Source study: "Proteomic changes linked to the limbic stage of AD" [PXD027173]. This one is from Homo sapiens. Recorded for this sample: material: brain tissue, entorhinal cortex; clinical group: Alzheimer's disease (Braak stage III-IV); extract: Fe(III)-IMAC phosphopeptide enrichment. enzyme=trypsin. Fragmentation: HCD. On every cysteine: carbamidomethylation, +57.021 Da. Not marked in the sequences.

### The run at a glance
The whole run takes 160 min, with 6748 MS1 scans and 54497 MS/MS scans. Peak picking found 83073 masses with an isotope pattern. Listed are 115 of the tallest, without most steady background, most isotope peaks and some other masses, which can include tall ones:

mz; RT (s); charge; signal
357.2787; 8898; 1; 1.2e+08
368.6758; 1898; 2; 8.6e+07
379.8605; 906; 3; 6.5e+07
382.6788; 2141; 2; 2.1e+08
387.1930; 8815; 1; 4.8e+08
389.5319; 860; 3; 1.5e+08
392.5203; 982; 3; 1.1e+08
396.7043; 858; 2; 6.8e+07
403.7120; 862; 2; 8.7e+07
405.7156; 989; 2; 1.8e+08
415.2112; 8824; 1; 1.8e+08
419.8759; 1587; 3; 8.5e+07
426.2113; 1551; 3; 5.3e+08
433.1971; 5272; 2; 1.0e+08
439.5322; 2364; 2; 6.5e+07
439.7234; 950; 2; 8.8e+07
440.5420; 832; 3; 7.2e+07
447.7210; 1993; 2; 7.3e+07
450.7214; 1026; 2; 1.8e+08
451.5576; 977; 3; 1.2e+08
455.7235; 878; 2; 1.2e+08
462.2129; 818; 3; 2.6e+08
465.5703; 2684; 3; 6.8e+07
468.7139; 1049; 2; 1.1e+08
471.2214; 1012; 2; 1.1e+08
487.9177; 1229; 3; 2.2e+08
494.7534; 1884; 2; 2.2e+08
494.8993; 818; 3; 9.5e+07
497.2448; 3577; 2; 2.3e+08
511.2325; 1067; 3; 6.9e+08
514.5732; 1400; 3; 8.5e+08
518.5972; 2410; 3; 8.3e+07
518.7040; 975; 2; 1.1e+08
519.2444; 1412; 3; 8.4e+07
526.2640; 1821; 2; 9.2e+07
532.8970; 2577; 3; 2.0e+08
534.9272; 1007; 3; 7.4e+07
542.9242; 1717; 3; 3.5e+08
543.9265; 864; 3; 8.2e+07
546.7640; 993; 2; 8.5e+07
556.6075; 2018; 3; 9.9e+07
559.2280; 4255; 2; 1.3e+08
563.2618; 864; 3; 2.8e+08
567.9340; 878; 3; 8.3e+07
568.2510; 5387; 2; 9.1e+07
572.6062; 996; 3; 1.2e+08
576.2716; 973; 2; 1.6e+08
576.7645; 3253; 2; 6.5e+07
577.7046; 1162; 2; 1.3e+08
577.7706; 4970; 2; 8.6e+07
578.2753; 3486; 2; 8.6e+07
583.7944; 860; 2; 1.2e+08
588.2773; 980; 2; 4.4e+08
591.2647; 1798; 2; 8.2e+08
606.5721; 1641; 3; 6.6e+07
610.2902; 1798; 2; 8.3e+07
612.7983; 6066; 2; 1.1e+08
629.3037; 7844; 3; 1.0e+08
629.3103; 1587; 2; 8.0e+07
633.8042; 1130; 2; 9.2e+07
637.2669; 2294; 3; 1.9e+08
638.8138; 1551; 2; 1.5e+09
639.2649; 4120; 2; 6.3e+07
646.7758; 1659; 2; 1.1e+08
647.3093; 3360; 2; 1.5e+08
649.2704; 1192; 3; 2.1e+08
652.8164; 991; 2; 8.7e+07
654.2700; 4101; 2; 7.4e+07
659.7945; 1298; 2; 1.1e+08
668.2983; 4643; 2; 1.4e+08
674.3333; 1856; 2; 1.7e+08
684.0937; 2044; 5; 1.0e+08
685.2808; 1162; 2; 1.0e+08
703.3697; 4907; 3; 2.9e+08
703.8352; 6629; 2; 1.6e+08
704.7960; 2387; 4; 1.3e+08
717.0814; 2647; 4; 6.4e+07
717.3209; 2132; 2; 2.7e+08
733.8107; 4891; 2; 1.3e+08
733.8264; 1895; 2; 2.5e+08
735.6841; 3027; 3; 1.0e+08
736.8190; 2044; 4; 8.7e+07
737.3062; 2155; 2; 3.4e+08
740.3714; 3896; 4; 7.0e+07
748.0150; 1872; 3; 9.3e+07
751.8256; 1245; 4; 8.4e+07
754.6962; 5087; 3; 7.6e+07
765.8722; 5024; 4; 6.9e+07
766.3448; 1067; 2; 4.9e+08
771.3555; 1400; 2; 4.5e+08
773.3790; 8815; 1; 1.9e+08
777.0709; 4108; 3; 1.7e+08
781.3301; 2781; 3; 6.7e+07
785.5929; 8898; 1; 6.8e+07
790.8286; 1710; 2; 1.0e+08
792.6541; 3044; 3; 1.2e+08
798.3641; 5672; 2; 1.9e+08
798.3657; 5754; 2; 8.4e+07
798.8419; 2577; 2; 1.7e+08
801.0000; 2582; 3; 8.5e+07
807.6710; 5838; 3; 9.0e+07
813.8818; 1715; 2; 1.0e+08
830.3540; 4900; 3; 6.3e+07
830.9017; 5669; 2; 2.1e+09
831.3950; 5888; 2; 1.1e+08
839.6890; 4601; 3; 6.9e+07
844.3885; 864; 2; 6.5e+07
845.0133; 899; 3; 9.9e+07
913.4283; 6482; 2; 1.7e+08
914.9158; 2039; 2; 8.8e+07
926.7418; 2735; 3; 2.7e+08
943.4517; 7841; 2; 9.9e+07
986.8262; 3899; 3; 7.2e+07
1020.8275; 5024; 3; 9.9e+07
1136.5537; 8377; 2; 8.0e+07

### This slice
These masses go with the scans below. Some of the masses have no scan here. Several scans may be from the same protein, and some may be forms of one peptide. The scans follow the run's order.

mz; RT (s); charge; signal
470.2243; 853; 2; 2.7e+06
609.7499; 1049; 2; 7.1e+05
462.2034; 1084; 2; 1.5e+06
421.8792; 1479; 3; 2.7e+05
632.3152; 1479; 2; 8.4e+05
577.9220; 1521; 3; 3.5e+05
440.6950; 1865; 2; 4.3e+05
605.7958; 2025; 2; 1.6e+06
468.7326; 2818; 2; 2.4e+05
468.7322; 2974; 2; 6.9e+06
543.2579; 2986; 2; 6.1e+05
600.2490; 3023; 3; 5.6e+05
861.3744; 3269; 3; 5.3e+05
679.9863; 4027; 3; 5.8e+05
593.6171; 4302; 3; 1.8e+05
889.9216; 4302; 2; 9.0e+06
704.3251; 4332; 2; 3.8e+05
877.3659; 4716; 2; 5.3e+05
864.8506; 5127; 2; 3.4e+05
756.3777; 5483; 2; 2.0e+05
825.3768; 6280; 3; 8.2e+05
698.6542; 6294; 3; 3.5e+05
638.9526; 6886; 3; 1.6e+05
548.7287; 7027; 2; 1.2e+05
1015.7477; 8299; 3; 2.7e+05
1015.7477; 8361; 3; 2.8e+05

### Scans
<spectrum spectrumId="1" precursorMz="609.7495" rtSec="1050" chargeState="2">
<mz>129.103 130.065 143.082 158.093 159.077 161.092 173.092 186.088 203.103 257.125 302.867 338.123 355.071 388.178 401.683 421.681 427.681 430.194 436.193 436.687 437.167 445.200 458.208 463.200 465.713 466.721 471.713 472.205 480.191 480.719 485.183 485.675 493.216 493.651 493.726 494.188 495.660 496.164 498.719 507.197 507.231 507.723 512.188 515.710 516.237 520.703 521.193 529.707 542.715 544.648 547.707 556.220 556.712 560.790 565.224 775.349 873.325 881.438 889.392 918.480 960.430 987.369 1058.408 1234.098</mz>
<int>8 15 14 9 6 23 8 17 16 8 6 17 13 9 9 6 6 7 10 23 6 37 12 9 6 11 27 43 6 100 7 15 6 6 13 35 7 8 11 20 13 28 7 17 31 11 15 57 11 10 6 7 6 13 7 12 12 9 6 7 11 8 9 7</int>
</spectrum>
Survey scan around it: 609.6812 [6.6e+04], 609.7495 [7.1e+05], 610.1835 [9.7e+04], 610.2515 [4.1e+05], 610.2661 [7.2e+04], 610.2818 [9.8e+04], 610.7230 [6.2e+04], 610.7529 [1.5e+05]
ID: TGS[+79.9663]QHGPQNAAA (fairly high) or T[+79.9663]GSQHGPQNAAA (very low)
The fragments leave the site open.
Explained peaks under the best match:
  161.092 y2+
  159.077 b2+
  873.325 b8+
  437.167 b8++
  987.369 b9+
  494.188 b9++
  1058.408 b10+
  529.707 b10++
  565.224 b11++
  143.082 y2-H2O+
  493.216 b5-H3PO4+
  775.349 b8-H3PO4+
  388.178 b8-H3PO4++
  889.392 b9-H3PO4+
  445.200 b9-H3PO4++
  485.183 b9-H2O++
  485.675 b9-NH3++
  960.430 b10-H3PO4+
  480.719 b10-H3PO4++
  520.703 b10-H2O++
  521.193 b10-NH3++
  516.237 b11-H3PO4++
  556.220 b11-H2O++
  556.712 b11-NH3++
  158.093 int(NA-CO)
  186.088 int(NA)
  257.125 int(NAA)

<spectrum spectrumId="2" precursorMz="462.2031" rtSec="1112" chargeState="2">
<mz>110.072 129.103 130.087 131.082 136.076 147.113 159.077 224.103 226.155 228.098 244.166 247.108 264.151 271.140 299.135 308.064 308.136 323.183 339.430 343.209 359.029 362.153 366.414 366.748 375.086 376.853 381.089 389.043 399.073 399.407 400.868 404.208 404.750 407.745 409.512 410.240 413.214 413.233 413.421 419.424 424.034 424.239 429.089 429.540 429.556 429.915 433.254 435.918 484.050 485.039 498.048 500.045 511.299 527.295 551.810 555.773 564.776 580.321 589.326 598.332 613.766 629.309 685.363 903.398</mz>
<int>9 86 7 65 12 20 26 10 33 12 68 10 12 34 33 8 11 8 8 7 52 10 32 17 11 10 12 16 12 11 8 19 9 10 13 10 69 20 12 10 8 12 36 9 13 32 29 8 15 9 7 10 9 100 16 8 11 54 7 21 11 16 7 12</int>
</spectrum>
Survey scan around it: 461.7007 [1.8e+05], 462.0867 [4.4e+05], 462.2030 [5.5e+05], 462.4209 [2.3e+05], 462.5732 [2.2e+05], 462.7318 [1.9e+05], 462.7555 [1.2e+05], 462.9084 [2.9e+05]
ID: S[+79.9663]ASAPASPR (medium) or SAS[+79.9663]APASPR (very low)
The fragments leave the site open.
Explained peaks under the best match:
  527.295 y5+
  264.151 y5++
  598.332 y6+
  685.363 y7+
  580.321 y6-H2O+
  228.098 b3-H3PO4+
  308.064 b3-H2O+
  299.135 b4-H3PO4+
  413.214 parent-H3PO4++

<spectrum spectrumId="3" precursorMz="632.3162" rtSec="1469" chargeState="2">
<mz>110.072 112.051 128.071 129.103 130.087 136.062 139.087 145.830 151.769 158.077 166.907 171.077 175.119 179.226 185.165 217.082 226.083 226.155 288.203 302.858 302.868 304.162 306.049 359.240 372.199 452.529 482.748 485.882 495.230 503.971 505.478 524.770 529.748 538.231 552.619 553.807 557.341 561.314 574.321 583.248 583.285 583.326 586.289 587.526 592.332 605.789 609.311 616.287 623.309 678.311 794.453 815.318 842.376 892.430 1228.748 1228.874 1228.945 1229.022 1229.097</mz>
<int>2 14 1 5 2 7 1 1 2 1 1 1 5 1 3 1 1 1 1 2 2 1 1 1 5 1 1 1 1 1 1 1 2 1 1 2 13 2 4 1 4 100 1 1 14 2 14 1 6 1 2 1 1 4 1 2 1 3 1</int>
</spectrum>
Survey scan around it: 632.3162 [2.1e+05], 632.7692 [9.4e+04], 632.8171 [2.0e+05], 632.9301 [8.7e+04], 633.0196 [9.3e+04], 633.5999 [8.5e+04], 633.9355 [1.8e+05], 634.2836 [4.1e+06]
ID: SQRPAS[+79.9663]PTAIR (high)
Explained peaks:
  175.119 y1+
  288.203 y2+
  359.240 y3+
  557.341 y5+
  892.430 y8+
  524.770 y9++
  372.199 b3+
  794.453 y8-H3PO4+
  609.311 b6-H3PO4+
  583.326 parent-H3PO4++
  623.309 parent-H2O++

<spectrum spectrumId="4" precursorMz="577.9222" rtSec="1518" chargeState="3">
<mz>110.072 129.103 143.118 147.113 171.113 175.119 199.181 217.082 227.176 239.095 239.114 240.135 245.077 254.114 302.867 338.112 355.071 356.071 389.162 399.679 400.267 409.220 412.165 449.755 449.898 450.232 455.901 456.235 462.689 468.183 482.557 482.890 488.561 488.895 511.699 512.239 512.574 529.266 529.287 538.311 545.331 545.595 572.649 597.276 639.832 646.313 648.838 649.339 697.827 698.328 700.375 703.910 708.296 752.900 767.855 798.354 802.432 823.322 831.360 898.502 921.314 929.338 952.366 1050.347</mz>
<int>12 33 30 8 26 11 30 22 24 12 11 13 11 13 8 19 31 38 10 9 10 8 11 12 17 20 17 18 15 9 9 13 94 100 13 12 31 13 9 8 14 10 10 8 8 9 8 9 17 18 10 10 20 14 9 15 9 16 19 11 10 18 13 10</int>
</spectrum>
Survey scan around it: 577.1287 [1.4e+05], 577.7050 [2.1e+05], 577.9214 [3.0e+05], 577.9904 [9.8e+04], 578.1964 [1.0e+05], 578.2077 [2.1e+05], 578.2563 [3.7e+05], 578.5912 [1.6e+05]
ID: VAS[+79.9663]PSQGQVGSSS[+79.9663]PKR (low) or VAS[+79.9663]PSQGQVGSS[+79.9663]SPKR (very low) or VAS[+79.9663]PSQGQVGS[+79.9663]SSPKR (very low)
The fragments leave the site open.
Explained peaks under the best match:
  175.119 y1+
  400.267 y3+
  798.354 y7+
  399.679 y7++
  697.827 y13++
  171.113 b2+
  338.112 b3+
  700.375 y7-H3PO4+
  597.276 y11-NH3++
  648.838 y13-H3PO4++
  767.855 y15-H3PO4++
  240.135 b3-H3PO4+
  143.118 a2+
  649.339 y13-H3PO4++ isotope
  698.328 y13++ isotope

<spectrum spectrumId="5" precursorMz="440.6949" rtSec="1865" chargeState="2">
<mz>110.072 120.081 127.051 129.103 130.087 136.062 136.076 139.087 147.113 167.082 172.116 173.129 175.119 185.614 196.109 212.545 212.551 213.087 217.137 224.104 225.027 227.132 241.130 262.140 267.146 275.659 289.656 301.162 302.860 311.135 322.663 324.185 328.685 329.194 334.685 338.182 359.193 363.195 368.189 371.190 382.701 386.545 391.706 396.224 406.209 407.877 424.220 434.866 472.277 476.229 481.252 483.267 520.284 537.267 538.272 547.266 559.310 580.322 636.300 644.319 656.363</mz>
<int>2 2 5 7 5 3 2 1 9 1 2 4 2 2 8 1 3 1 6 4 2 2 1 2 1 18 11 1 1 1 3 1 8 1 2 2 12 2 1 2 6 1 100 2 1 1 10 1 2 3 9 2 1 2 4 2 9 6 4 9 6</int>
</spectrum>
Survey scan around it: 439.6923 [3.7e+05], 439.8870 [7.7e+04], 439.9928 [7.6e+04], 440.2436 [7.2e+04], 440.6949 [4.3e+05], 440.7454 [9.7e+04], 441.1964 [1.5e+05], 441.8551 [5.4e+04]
ID: GS[+79.9663]PSLPDK (high)
Explained peaks:
  147.113 y1+
  262.140 y2+
  359.193 y3+
  472.277 y4+
  559.310 y5+
  656.363 y6+
  328.685 y6++
  225.027 b2+
  129.103 y1-H2O+
  130.087 y1-NH3+
  363.195 y7-H3PO4++
  127.051 b2-H3PO4+
  224.104 b3-H3PO4+
  311.135 b4-H3PO4+
  424.220 b5-H3PO4+
  636.300 b7-H3PO4+
  391.706 parent-H3PO4++
  213.087 int(PD)

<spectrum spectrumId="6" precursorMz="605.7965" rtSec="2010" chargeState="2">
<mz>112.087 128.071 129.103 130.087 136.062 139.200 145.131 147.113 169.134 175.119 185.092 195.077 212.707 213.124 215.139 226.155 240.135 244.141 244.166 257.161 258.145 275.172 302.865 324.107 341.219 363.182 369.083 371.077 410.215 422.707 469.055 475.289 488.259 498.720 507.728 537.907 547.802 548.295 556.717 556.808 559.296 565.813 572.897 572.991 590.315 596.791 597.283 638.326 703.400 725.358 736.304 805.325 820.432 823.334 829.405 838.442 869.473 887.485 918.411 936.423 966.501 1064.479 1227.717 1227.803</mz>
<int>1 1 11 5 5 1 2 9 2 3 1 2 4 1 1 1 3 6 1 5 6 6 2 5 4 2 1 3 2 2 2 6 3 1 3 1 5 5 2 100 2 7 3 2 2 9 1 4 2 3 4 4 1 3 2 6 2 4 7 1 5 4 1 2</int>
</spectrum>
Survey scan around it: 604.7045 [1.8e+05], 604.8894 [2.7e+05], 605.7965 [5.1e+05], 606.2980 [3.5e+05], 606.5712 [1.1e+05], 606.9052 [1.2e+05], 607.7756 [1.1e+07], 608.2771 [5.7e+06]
ID: RS[+79.9663]PSIDSIQK (fairly high) or RSPS[+79.9663]IDSIQK (very low)
The fragments leave the site open.
Explained peaks under the best match:
  147.113 y1+
  275.172 y2+
  475.289 y4+
  590.315 y5+
  703.400 y6+
  887.485 y8+
  324.107 b2+
  736.304 b6+
  823.334 b7+
  936.423 b8+
  1064.479 b9+
  129.103 y1-H2O+
  130.087 y1-NH3+
  257.161 y2-H2O+
  258.145 y2-NH3+
  869.473 y8-H2O+
  410.215 b4-H3PO4+
  638.326 b6-H3PO4+
  725.358 b7-H3PO4+
  805.325 b7-H2O+
  363.182 b7-H3PO4++
  838.442 b8-H3PO4+
  918.411 b8-H2O+
  966.501 b9-H3PO4+
  556.808 parent-H3PO4++
  596.791 parent-H2O++
  597.283 parent-NH3++
  185.092 int(PS)
  112.087 Imm-R-NH3

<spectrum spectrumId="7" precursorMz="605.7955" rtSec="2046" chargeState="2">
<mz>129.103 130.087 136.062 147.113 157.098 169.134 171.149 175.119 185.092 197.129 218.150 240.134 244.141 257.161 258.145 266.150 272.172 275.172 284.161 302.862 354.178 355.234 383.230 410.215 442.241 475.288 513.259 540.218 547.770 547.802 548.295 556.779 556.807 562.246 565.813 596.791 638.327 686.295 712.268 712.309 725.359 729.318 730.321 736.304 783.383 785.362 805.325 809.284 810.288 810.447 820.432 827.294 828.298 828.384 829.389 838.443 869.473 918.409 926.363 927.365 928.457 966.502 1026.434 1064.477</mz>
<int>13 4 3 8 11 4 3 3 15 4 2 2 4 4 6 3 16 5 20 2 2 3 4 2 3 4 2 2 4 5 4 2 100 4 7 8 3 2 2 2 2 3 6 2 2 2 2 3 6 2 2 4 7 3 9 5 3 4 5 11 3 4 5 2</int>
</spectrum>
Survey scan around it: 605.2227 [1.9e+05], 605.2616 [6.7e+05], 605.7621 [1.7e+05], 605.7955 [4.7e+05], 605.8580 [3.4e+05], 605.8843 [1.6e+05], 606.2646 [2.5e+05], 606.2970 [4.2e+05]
Same precursor as scan 6. A modification may sit on another residue here, which would move the fragments between the two sites. The peaks in common include that scan's b6+, b9+, y1+, y2+ and y4+.
ID: RSPS[+79.9663]IDSIQK (fairly high) or RS[+79.9663]PSIDSIQK (very low)
The fragments leave the site open.
Explained peaks under the best match:
  147.113 y1+
  275.172 y2+
  475.288 y4+
  244.141 b2+
  736.304 b6+
  1064.477 b9+
  129.103 y1-H2O+
  130.087 y1-NH3+
  257.161 y2-H2O+
  258.145 y2-NH3+
  869.473 y8-H3PO4+
  410.215 b4-H3PO4+
  638.327 b6-H3PO4+
  725.359 b7-H3PO4+
  805.325 b7-H2O+
  838.443 b8-H3PO4+
  918.409 b8-H2O+
  966.502 b9-H3PO4+
  556.807 parent-H3PO4++
  596.791 parent-H2O++
  157.098 int(SP-CO)
  185.092 int(SP)

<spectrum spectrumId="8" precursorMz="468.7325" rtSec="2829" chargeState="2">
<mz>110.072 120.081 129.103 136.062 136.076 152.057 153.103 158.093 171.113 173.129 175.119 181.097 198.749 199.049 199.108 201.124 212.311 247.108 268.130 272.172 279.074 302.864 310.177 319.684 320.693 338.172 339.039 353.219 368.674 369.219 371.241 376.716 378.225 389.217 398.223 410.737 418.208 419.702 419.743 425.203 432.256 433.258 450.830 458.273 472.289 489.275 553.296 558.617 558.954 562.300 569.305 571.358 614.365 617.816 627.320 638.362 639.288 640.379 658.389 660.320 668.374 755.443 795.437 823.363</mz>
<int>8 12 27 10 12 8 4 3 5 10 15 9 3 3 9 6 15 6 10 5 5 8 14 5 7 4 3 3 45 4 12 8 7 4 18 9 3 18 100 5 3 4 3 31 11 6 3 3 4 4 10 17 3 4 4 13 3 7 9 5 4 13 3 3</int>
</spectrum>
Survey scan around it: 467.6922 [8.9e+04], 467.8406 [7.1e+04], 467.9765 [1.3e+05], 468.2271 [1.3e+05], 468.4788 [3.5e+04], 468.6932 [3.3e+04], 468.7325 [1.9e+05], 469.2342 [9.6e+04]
ID: T[+79.9663]PSISPVR (high)
Explained peaks:
  175.119 y1+
  371.241 y3+
  458.273 y4+
  571.358 y5+
  658.389 y6+
  755.443 y7+
  378.225 y7++
  279.074 b2+
  158.093 y1-NH3+
  640.379 y6-H2O+
  320.693 y6-H2O++
  369.219 y7-H2O++
  181.097 b2-H3PO4+
  268.130 b3-H3PO4+
  419.743 parent-H3PO4++

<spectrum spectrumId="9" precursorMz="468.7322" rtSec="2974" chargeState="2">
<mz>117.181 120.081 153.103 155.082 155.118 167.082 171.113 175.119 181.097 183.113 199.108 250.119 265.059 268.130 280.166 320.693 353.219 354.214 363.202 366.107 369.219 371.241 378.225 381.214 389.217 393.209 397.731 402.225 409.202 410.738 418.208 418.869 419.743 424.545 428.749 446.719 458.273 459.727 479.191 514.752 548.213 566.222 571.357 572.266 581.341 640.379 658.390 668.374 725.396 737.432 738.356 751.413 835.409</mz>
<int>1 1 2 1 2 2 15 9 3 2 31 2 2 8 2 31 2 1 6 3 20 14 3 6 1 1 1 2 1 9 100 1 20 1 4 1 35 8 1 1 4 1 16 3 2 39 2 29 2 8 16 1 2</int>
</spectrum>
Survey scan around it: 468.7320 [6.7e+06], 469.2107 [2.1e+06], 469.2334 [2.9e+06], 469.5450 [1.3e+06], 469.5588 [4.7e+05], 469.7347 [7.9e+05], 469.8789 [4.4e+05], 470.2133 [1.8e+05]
Same precursor as scan 8, but 2 min later. A modification may sit on another residue here, which would move the fragments between the two sites. Shared peaks include that scan's y1+, y3+, y4+ and y5+.
ID: TPS[+79.9663]ISPVR (high)
Explained peaks:
  175.119 y1+
  371.241 y3+
  458.273 y4+
  571.357 y5+
  738.356 y6+
  835.409 y7+
  418.208 y7++
  199.108 b2+
  366.107 b3+
  479.191 b4+
  566.222 b5+
  354.214 y3-NH3+
  640.379 y6-H3PO4+
  320.693 y6-H3PO4++
  737.432 y7-H3PO4+
  369.219 y7-H3PO4++
  409.202 y7-H2O++
  181.097 b2-H2O+
  268.130 b3-H3PO4+
  381.214 b4-H3PO4+
  548.213 b5-H2O+
  171.113 a2+
  419.743 parent-H3PO4++
  459.727 parent-H2O++
  265.059 int(PS[+79.9663])

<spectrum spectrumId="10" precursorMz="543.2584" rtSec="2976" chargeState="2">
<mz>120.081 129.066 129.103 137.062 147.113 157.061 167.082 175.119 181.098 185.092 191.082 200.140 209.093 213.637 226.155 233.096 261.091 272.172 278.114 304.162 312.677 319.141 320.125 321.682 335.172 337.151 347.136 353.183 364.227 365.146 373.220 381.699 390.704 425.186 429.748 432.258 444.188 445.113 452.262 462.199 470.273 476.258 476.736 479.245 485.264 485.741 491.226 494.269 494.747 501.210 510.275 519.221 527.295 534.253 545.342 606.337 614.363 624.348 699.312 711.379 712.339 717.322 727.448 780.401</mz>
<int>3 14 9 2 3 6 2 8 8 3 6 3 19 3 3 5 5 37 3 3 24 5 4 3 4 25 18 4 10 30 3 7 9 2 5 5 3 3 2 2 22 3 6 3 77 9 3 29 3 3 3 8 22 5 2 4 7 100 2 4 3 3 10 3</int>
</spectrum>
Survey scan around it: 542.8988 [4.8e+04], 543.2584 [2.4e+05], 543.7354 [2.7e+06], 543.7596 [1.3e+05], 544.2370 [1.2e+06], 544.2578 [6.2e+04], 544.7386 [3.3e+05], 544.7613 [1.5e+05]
ID: EMIS[+79.9663]LKER (high)
Explained peaks:
  175.119 y1+
  304.162 y2+
  432.258 y3+
  545.342 y4+
  712.339 y5+
  261.091 b2+
  614.363 y5-H3PO4+
  727.448 y6-H3PO4+
  364.227 y6-H3PO4++
  429.748 y7-H3PO4++
  233.096 a2+
  494.269 parent-H3PO4++
  534.253 parent-H2O++

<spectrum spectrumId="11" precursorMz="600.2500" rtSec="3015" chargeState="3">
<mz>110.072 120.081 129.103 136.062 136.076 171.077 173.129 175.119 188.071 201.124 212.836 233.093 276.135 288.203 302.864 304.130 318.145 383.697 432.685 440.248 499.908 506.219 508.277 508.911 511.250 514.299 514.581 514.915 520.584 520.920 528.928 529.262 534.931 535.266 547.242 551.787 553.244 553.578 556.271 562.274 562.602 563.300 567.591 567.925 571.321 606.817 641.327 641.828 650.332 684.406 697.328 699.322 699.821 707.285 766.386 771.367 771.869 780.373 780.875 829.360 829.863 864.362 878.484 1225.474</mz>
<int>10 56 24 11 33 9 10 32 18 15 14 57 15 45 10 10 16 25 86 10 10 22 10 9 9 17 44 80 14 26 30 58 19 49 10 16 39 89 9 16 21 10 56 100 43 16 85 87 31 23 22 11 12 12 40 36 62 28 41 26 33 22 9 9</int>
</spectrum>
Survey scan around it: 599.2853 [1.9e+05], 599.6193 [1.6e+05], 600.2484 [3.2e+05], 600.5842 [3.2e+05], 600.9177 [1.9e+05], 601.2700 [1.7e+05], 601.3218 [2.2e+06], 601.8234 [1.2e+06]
ID: AS[+79.9663]YSS[+79.9663]QHGHLGPELR (fairly high)
Explained peaks:
  175.119 y1+
  288.203 y2+
  514.299 y4+
  571.321 y5+
  684.406 y6+
  878.484 y8+
  508.277 y9++
  699.322 y12++
  563.300 y10-H2O++
  606.817 y11-H3PO4++
  650.332 y12-H3PO4++
  304.130 b3-H3PO4+
  707.285 b13-H3PO4++
  567.591 parent-H3PO4+++
  110.072 Imm-H
  136.076 Imm-Y
  567.925 parent-H3PO4+++ isotope
  699.821 y12++ isotope

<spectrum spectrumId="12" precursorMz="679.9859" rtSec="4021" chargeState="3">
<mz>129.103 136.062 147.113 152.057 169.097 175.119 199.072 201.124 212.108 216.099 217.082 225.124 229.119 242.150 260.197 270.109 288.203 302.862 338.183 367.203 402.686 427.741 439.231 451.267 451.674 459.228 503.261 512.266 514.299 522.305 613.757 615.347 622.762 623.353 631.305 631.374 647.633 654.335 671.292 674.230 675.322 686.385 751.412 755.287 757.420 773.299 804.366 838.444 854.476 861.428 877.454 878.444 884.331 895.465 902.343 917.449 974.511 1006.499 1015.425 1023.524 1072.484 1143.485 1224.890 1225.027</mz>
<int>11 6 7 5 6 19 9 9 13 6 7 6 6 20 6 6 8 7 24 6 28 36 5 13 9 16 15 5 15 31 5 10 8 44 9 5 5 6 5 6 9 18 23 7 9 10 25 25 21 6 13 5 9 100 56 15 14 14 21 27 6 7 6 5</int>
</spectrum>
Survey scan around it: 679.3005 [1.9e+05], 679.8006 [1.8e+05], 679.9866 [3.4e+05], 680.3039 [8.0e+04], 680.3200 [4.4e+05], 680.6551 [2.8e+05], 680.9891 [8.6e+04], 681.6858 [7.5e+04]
ID: S[+79.9663]PNHGTVELQGSQTALYR (medium) or SPNHGT[+79.9663]VELQGSQTALYR (very low)
The fragments leave the site open.
Explained peaks under the best match:
  175.119 y1+
  338.183 y2+
  451.267 y3+
  522.305 y4+
  623.353 y5+
  751.412 y6+
  838.444 y7+
  895.465 y8+
  1023.524 y9+
  512.266 y9++
  674.230 b6+
  773.299 b7+
  902.343 b8+
  451.674 b8++
  1015.425 b9+
  1143.485 b10+
  367.203 y6-H2O++
  877.454 y8-H2O+
  878.444 y8-NH3+
  439.231 y8-H2O++
  1006.499 y9-NH3+
  503.261 y9-H2O++
  675.322 b7-H3PO4+
  755.287 b7-H2O+
  804.366 b8-H3PO4+
  884.331 b8-H2O+
  402.686 b8-H3PO4++
  917.449 b9-H3PO4+
  459.228 b9-H3PO4++
  201.124 int(TV)
  216.099 int(SQ)
  229.119 int(VE)
  242.150 int(LQ)

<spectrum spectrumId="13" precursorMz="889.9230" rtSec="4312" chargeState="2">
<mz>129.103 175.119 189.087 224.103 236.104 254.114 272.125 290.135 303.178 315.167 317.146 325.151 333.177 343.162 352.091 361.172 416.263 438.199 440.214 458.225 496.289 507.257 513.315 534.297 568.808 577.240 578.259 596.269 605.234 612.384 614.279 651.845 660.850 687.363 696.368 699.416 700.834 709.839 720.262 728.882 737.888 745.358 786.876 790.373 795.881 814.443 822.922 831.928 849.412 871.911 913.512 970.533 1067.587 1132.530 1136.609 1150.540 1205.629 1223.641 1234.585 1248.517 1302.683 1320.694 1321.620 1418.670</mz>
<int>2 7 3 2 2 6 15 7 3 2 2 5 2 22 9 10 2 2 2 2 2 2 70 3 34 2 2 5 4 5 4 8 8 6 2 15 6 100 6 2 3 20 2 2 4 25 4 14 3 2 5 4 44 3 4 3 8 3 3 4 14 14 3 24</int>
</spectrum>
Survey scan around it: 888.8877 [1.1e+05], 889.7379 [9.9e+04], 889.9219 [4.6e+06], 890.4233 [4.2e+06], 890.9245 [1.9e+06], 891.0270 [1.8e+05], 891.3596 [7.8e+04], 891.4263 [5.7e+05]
ID: TSTAPSS[+79.9663]PGVDSVPLQR (high)
Explained peaks:
  175.119 y1+
  303.178 y2+
  416.263 y3+
  513.315 y4+
  612.384 y5+
  699.416 y6+
  814.443 y7+
  913.512 y8+
  970.533 y9+
  1067.587 y10+
  534.297 y10++
  1234.585 y11+
  1321.620 y12+
  1418.670 y13+
  709.839 y13++
  745.358 y14++
  795.881 y15++
  189.087 b2+
  290.135 b3+
  361.172 b4+
  458.225 b5+
  496.289 y4-NH3+
  1136.609 y11-H3PO4+
  568.808 y11-H3PO4++
  1223.641 y12-H3PO4+
  1320.694 y13-H3PO4+
  660.850 y13-H3PO4++
  700.834 y13-H2O++
  696.368 y14-H3PO4++
  786.876 y15-H2O++
  272.125 b3-H2O+
  343.162 b4-H2O+
  440.214 b5-H2O+
  614.279 b7-H3PO4+
  1248.517 b13-H2O+
  333.177 a4+
  352.091 int(PSS[+79.9663])
  605.234 int(PSS[+79.9663]PGV)

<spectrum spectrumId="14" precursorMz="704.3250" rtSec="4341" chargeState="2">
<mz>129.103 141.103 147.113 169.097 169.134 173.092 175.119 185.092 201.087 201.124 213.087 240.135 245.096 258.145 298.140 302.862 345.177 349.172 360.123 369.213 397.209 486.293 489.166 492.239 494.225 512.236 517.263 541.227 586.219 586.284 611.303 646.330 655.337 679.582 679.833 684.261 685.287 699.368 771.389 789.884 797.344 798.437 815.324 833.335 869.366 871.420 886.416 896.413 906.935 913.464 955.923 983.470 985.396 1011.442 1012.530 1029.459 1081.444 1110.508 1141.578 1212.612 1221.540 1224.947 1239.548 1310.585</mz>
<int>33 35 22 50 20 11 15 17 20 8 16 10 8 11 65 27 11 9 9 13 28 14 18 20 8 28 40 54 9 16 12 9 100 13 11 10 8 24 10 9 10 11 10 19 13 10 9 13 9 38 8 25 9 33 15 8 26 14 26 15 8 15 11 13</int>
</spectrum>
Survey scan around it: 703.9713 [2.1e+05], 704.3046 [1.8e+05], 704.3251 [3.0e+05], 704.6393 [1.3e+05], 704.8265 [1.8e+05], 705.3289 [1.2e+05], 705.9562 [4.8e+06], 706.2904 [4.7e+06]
ID: not identified

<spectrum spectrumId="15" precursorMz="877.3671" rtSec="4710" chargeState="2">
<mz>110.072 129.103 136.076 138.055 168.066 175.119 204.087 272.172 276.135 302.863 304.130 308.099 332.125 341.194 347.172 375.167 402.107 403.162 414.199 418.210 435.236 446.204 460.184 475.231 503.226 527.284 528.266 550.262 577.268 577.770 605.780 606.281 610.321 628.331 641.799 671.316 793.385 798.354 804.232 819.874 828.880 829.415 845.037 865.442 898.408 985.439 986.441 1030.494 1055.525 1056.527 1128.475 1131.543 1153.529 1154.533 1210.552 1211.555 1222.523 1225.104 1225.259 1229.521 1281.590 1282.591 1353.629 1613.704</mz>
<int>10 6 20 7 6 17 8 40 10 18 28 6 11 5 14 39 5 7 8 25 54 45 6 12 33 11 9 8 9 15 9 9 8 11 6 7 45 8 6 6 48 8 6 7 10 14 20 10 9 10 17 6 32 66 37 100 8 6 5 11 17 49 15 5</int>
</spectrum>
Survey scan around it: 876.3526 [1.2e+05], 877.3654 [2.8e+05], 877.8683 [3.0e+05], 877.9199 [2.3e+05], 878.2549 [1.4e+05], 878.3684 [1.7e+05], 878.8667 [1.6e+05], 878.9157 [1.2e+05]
ID: AS[+79.9663]YAAGPASNYADPYR (high)
Explained peaks:
  175.119 y1+
  435.236 y3+
  550.262 y4+
  898.408 y7+
  985.439 y8+
  1153.529 y10+
  577.268 y10++
  1210.552 y11+
  605.780 y11++
  1281.590 y12+
  402.107 b3+
  418.210 y3-NH3+
  304.130 b3-H3PO4+
  375.167 b4-H3PO4+
  446.204 b5-H3PO4+
  503.226 b6-H3PO4+
  671.316 b8-H3PO4+
  136.076 Imm-Y
  606.281 y11++ isotope

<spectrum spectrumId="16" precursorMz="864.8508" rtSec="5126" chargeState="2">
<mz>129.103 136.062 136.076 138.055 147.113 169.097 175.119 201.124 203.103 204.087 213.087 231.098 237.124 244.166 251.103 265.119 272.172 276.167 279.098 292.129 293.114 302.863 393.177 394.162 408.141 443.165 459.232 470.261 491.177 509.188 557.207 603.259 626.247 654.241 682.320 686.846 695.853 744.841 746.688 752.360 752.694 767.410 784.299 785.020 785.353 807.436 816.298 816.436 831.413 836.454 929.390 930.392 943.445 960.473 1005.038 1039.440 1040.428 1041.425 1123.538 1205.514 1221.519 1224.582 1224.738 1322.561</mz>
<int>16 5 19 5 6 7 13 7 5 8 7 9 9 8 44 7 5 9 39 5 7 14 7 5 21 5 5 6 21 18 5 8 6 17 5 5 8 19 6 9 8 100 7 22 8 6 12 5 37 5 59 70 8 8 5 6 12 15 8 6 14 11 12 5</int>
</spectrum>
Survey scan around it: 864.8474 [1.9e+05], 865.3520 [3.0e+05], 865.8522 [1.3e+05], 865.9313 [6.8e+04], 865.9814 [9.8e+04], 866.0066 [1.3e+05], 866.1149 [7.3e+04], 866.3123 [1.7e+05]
ID: DYETYQPFQNS[+79.9663]TR (fairly high) or DYETYQPFQNST[+79.9663]R (very low)
The fragments leave the site open.
Explained peaks under the best match:
  175.119 y1+
  276.167 y2+
  443.165 y3+
  557.207 y4+
  929.390 y7+
  279.098 b2+
  408.141 b3+
  509.188 b4+
  459.232 y4-H3PO4+
  831.413 y7-H3PO4+
  1039.440 y8-H2O+
  1040.428 y8-NH3+
  491.177 b4-H2O+
  654.241 b5-H2O+
  251.103 a2+
  393.177 int(TYQ)
  394.162 int(YET)
  136.076 Imm-Y
  930.392 y7+ isotope
  1041.425 y8-NH3+ isotope

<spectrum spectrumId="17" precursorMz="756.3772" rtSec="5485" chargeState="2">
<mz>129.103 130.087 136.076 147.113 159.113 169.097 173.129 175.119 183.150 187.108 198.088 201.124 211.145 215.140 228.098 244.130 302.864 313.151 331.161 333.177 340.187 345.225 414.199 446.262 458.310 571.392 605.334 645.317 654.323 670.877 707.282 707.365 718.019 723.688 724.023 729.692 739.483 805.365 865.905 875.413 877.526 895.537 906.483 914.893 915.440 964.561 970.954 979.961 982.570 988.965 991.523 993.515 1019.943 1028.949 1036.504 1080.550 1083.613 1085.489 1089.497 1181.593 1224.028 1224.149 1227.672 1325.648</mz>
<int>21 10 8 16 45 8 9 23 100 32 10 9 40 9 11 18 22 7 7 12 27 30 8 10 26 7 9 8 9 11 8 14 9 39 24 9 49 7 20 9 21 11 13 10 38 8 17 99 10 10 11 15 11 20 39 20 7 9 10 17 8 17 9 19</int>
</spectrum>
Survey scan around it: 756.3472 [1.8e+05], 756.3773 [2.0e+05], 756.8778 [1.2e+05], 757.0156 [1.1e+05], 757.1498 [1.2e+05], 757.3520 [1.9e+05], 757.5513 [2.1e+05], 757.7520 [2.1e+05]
ID: SVGSTSSS[+79.9663]PALLGIR (high)
Explained peaks:
  175.119 y1+
  345.225 y3+
  458.310 y4+
  571.392 y5+
  739.483 y7+
  906.483 y8+
  993.515 y9+
  1080.550 y10+
  1181.593 y11+
  1325.648 y13+
  187.108 b2+
  244.130 b3+
  331.161 b4+
  895.537 y9-H3PO4+
  982.570 y10-H3PO4+
  1083.613 y11-H3PO4+
  1227.672 y13-H3PO4+
  654.323 y13-H2O++
  169.097 b2-H2O+
  313.151 b4-H2O+
  414.199 b5-H2O+
  159.113 a2+

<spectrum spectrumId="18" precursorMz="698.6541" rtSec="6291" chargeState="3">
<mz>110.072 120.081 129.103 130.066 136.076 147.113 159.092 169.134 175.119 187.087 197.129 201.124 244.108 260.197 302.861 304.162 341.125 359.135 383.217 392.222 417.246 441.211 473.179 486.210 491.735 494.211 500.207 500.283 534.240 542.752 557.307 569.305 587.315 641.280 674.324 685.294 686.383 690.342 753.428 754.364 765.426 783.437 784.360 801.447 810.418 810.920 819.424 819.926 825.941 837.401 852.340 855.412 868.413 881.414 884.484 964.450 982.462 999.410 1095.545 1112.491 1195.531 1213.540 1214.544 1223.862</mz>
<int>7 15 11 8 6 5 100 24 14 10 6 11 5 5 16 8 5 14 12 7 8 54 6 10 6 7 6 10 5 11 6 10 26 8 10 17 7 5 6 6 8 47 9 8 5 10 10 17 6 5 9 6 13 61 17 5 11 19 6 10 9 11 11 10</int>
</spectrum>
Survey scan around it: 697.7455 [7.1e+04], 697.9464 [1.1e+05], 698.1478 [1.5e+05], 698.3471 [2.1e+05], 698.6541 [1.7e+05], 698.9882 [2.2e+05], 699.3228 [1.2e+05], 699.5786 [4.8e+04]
ID: DGWNQNHFITPVST[+79.9663]LER (medium) or DGWNQNHFITPVS[+79.9663]TLER (very low)
The fragments leave the site open.
Explained peaks under the best match:
  175.119 y1+
  304.162 y2+
  417.246 y3+
  685.294 y5+
  784.360 y6+
  881.414 y7+
  441.211 y7++
  982.462 y8+
  491.735 y8++
  1095.545 y9+
  690.342 y11++
  868.413 y14++
  359.135 b3+
  473.179 b4+
  852.340 b7+
  999.410 b8+
  500.207 b8++
  1112.491 b9+
  1213.540 b10+
  500.283 y4-H3PO4+
  587.315 y5-H3PO4+
  686.383 y6-H3PO4+
  783.437 y7-H3PO4+
  392.222 y7-H3PO4++
  884.484 y8-H3PO4+
  964.450 y8-H2O+
  819.424 y14-H3PO4++
  341.125 b3-H2O+
  1195.531 b10-H2O+
  169.134 int(PV-CO)
  197.129 int(PV)
  244.108 int(GW)
  486.210 int(GWNQ)
  494.211 int(NQNH)
  110.072 Imm-H
  120.081 Imm-F
  159.092 Imm-W
  819.926 y14-H3PO4++ isotope
  1214.544 b10+ isotope

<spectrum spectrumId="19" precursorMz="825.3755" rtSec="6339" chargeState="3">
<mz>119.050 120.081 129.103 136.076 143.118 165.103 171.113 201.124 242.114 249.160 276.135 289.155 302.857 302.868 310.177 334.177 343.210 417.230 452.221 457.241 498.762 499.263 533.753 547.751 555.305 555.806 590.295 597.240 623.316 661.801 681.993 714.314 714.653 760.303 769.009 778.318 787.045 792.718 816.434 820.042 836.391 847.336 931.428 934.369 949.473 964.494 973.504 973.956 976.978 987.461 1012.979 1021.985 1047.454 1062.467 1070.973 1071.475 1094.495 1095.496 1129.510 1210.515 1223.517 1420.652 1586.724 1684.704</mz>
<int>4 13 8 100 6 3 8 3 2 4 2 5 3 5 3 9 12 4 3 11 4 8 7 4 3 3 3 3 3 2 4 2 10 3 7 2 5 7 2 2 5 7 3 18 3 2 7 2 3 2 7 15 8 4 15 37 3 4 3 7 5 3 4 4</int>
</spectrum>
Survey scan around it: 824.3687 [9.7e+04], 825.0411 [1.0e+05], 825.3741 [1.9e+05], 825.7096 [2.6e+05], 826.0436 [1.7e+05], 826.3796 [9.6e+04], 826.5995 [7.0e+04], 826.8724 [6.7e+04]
ID: GLYPGSSKPS[+79.9663]PIYISSYSS[+79.9663]PAR (medium) or GLYPGSSKPS[+79.9663]PIYISSYS[+79.9663]SPAR (very low)
The fragments leave the site open.
Explained peaks under the best match:
  343.210 y3+
  597.240 y5+
  760.303 y6+
  847.336 y7+
  934.369 y8+
  1047.454 y9+
  1210.515 y10+
  1420.652 y12+
  1684.704 y14+
  1070.973 y19++
  714.314 y19+++
  171.113 b2+
  334.177 b3+
  499.263 y5-H3PO4+
  836.391 y8-H3PO4+
  949.473 y9-H3PO4+
  1586.724 y14-H3PO4+
  1021.985 y19-H3PO4++
  1062.467 y19-NH3++
  973.956 b18-H2O++
  143.118 a2+
  792.718 parent-H3PO4+++
  201.124 int(IS)
  242.114 int(PGS)
  457.241 int(PGSSK)
  136.076 Imm-Y
  1071.475 y19++ isotope

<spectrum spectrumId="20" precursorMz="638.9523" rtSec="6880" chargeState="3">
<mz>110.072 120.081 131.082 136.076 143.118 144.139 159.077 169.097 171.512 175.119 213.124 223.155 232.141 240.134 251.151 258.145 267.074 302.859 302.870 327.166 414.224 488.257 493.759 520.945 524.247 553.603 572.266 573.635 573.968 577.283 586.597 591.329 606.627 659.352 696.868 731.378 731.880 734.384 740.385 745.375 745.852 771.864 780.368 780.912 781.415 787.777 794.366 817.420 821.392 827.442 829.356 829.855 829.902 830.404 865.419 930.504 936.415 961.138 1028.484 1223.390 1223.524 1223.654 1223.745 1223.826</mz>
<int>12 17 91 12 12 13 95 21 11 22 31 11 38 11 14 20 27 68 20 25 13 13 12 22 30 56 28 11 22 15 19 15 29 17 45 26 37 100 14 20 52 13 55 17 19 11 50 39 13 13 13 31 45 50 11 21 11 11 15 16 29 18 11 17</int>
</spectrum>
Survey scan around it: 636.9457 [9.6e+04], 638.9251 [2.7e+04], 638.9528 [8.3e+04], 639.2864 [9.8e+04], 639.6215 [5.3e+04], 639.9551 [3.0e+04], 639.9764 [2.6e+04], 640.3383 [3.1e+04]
ID: SAVS[+79.9663]PDLHIT[+79.9663]PIYEGR (high)
Explained peaks:
  175.119 y1+
  232.141 y2+
  524.247 y4+
  734.384 y6+
  1028.484 y8+
  745.852 y12++
  829.356 y13++
  159.077 b2+
  258.145 b3+
  817.420 y7-H3PO4+
  930.504 y8-H3PO4+
  696.868 y12-H3PO4++
  780.368 y13-H3PO4++
  829.902 y14-H3PO4++
  865.419 y15-H3PO4++
  240.134 b3-H2O+
  327.166 b4-H3PO4+
  131.082 a2+
  223.155 int(LH-CO)
  251.151 int(LH)
  267.074 int(VS[+79.9663])
  110.072 Imm-H
  136.076 Imm-Y
  830.404 y14-H3PO4++ isotope

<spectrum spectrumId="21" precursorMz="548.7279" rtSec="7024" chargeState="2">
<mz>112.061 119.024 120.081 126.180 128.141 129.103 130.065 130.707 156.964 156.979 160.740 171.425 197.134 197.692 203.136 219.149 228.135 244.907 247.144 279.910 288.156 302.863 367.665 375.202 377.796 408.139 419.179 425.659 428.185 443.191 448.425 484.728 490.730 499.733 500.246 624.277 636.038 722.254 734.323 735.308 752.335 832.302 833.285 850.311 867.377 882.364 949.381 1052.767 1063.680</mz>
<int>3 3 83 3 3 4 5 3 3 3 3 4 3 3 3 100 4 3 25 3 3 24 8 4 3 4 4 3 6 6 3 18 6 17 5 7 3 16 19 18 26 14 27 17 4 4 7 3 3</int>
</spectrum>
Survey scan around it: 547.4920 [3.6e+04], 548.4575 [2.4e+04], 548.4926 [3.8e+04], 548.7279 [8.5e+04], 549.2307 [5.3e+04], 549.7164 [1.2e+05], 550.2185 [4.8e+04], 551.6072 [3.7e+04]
ID: FVLS[+79.9663]LDS[+79.9663]R (medium)
Explained peaks:
  850.311 y6+
  425.659 y6++
  949.381 y7+
  247.144 b2+
  752.335 y6-H3PO4+
  832.302 y6-H2O+
  833.285 y6-NH3+
  219.149 a2+
  499.733 parent-H3PO4++
  120.081 Imm-F

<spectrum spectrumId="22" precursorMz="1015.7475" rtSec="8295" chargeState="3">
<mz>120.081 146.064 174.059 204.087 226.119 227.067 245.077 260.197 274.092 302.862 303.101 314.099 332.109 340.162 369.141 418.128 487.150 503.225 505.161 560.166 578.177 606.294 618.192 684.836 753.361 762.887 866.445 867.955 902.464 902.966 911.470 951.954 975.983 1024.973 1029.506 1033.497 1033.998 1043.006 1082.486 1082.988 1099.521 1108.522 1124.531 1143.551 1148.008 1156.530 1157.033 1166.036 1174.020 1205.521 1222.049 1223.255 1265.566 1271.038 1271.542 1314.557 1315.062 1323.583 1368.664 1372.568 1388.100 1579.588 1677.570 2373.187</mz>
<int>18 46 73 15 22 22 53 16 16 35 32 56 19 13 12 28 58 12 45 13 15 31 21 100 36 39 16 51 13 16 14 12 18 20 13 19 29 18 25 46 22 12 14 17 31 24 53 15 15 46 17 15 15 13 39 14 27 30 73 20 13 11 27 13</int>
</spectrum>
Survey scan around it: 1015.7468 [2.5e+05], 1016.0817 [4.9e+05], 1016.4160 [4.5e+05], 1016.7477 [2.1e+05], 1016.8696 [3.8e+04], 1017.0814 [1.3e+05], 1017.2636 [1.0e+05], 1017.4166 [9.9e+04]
ID: [+42.0106]-MEDSMDMDM[+15.9949]S[+79.9663]PLRPQNYLFGCELK (high)
Explained peaks:
  260.197 y2+
  606.294 y5+
  753.361 y6+
  866.445 y7+
  1029.506 y8+
  1143.551 y9+
  1368.664 y11+
  684.836 y11++
  762.887 y12++
  867.955 y14++
  1024.973 y16++
  1082.486 y17++
  1148.008 y18++
  1205.521 y19++
  1271.038 y20++
  1314.557 y21++
  174.059 b1+
  303.101 b2+
  418.128 b3+
  505.161 b4+
  1677.570 b13+
  902.464 y15-H3PO4++
  975.983 y16-H3PO4++
  1033.497 y17-H3PO4++
  1156.530 y19-H3PO4++
  1222.049 y20-H3PO4++
  1265.566 y21-H3PO4++
  487.150 b4-H2O+
  618.192 b5-H2O+
  1579.588 b13-H3PO4+
  146.064 a1+
  226.119 int(PQ)
  227.067 int(ED-H2O)
  245.077 int(ED)
  314.099 int(EDS-H2O)
  332.109 int(EDS)
  340.162 int(PQN)
  503.225 int(PQNY)
  120.081 Imm-F
  902.966 y15-H3PO4++ isotope
  1033.998 y17-H3PO4++ isotope
  1082.988 y17++ isotope
  1157.033 y19-H3PO4++ isotope
  1271.542 y20++ isotope
  1315.062 y21++ isotope

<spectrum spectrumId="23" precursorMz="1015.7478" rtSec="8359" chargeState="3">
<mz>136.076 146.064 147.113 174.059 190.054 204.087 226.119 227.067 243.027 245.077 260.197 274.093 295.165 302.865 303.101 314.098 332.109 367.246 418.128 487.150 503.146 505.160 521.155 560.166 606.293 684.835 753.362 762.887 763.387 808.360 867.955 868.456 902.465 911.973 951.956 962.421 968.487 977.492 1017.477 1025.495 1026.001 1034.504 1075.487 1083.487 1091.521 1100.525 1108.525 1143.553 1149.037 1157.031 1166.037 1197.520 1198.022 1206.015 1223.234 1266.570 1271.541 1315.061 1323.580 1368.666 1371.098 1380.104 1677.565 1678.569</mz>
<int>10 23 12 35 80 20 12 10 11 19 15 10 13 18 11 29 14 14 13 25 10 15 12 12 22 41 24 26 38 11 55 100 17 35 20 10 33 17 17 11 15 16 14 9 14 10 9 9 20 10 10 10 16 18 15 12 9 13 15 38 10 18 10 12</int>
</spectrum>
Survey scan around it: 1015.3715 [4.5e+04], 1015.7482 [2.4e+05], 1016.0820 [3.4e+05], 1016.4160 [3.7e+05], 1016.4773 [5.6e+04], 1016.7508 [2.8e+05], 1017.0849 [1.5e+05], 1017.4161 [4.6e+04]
Same precursor as scan 22. A modification may sit on another residue here, which would move the fragments between the two sites. Shared peaks include scan 22's y2+, y5+, y6+, y9+, y11+, y11++, y12++ and y14++.
ID: [+42.0106]-MEDSM[+15.9949]DMDMS[+79.9663]PLRPQNYLFGCELK (medium) or [+42.0106]-MEDSMDM[+15.9949]DMS[+79.9663]PLRPQNYLFGCELK (very low)
The fragments leave the site open.
Explained peaks under the best match:
  147.113 y1+
  260.197 y2+
  606.293 y5+
  753.362 y6+
  1143.553 y9+
  1368.666 y11+
  684.835 y11++
  762.887 y12++
  867.955 y14++
  1197.520 y19++
  174.059 b1+
  303.101 b2+
  418.128 b3+
  505.160 b4+
  1677.565 b13+
  902.465 y15-H3PO4++
  1025.495 y17-H3PO4++
  487.150 b4-H2O+
  146.064 a1+
  314.098 int(EDS-H2O)
  332.109 int(EDS)
  367.246 int(PLR)
  136.076 Imm-Y
  763.387 y12++ isotope
  868.456 y14++ isotope
  1026.001 y17-H3PO4++ isotope
  1198.022 y19++ isotope
  1678.569 b13+ isotope

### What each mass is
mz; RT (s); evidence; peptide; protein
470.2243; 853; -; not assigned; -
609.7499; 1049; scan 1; TGS[+79.9663]QHGPQNAAA (site uncertain); CTNND2
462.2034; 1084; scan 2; S[+79.9663]ASAPASPR (site uncertain); CTNND2
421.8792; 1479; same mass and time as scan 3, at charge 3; SQRPAS[+79.9663]PTAIR; PKP4
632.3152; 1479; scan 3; SQRPAS[+79.9663]PTAIR; PKP4
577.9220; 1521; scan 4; VAS[+79.9663]PSQGQVGSSS[+79.9663]PKR (site uncertain); PKP4
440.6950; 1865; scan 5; GS[+79.9663]PSLPDK; DOCK3
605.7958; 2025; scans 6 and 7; RSPS[+79.9663]IDSIQK (site uncertain); CTNND2 (or a close relative)
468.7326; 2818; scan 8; T[+79.9663]PSISPVR; CTNND2
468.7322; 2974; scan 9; TPS[+79.9663]ISPVR; CTNND2
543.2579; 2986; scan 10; EMIS[+79.9663]LKER; CTNND2
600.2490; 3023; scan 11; AS[+79.9663]YSS[+79.9663]QHGHLGPELR; CTNND2
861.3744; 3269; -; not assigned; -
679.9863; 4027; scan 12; S[+79.9663]PNHGTVELQGSQTALYR (site uncertain); PKP4
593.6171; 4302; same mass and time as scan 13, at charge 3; TSTAPSS[+79.9663]PGVDSVPLQR; CTNND2
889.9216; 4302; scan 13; TSTAPSS[+79.9663]PGVDSVPLQR; CTNND2
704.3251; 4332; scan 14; not assigned; -
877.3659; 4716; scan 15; AS[+79.9663]YAAGPASNYADPYR; CTNND2
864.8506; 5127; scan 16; DYETYQPFQNS[+79.9663]TR (site uncertain); CTNND2
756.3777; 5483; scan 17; SVGSTSSS[+79.9663]PALLGIR; PKP4
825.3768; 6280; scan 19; GLYPGSSKPS[+79.9663]PIYISSYSS[+79.9663]PAR (site uncertain); PKP4
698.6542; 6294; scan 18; DGWNQNHFITPVST[+79.9663]LER (site uncertain); PKP4
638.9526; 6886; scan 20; SAVS[+79.9663]PDLHIT[+79.9663]PIYEGR; PKP4
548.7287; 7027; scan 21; FVLS[+79.9663]LDS[+79.9663]R (uncertain); DOCK3, if the peptide is right
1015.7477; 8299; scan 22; [+42.0106]-MEDSMDMDM[+15.9949]S[+79.9663]PLRPQNYLFGCELK; NPM1
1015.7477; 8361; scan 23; [+42.0106]-MEDSM[+15.9949]DMDMS[+79.9663]PLRPQNYLFGCELK (site uncertain); NPM1

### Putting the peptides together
- Scans 1, 2, 6, 7, 8, 9, 10, 11, 13, 15 and 16: 9 peptides of Catenin delta-2 (CTNND2, Q9UQB3). These scans cover residues 397-411, 455-483, 489-504, 531-540, 1056-1063, 1070-1086 and 1153-1165 of its 1225 residues. 1 of the peptides could also come from a close relative.
- Scans 3, 4, 12, 17, 18, 19 and 20: 7 peptides of Plakophilin-4 (PKP4, Q99569). These scans cover residues 276-286, 325-340, 403-418, 427-444, 1004-1020, 1042-1056 and 1082-1103 of its 1192 residues.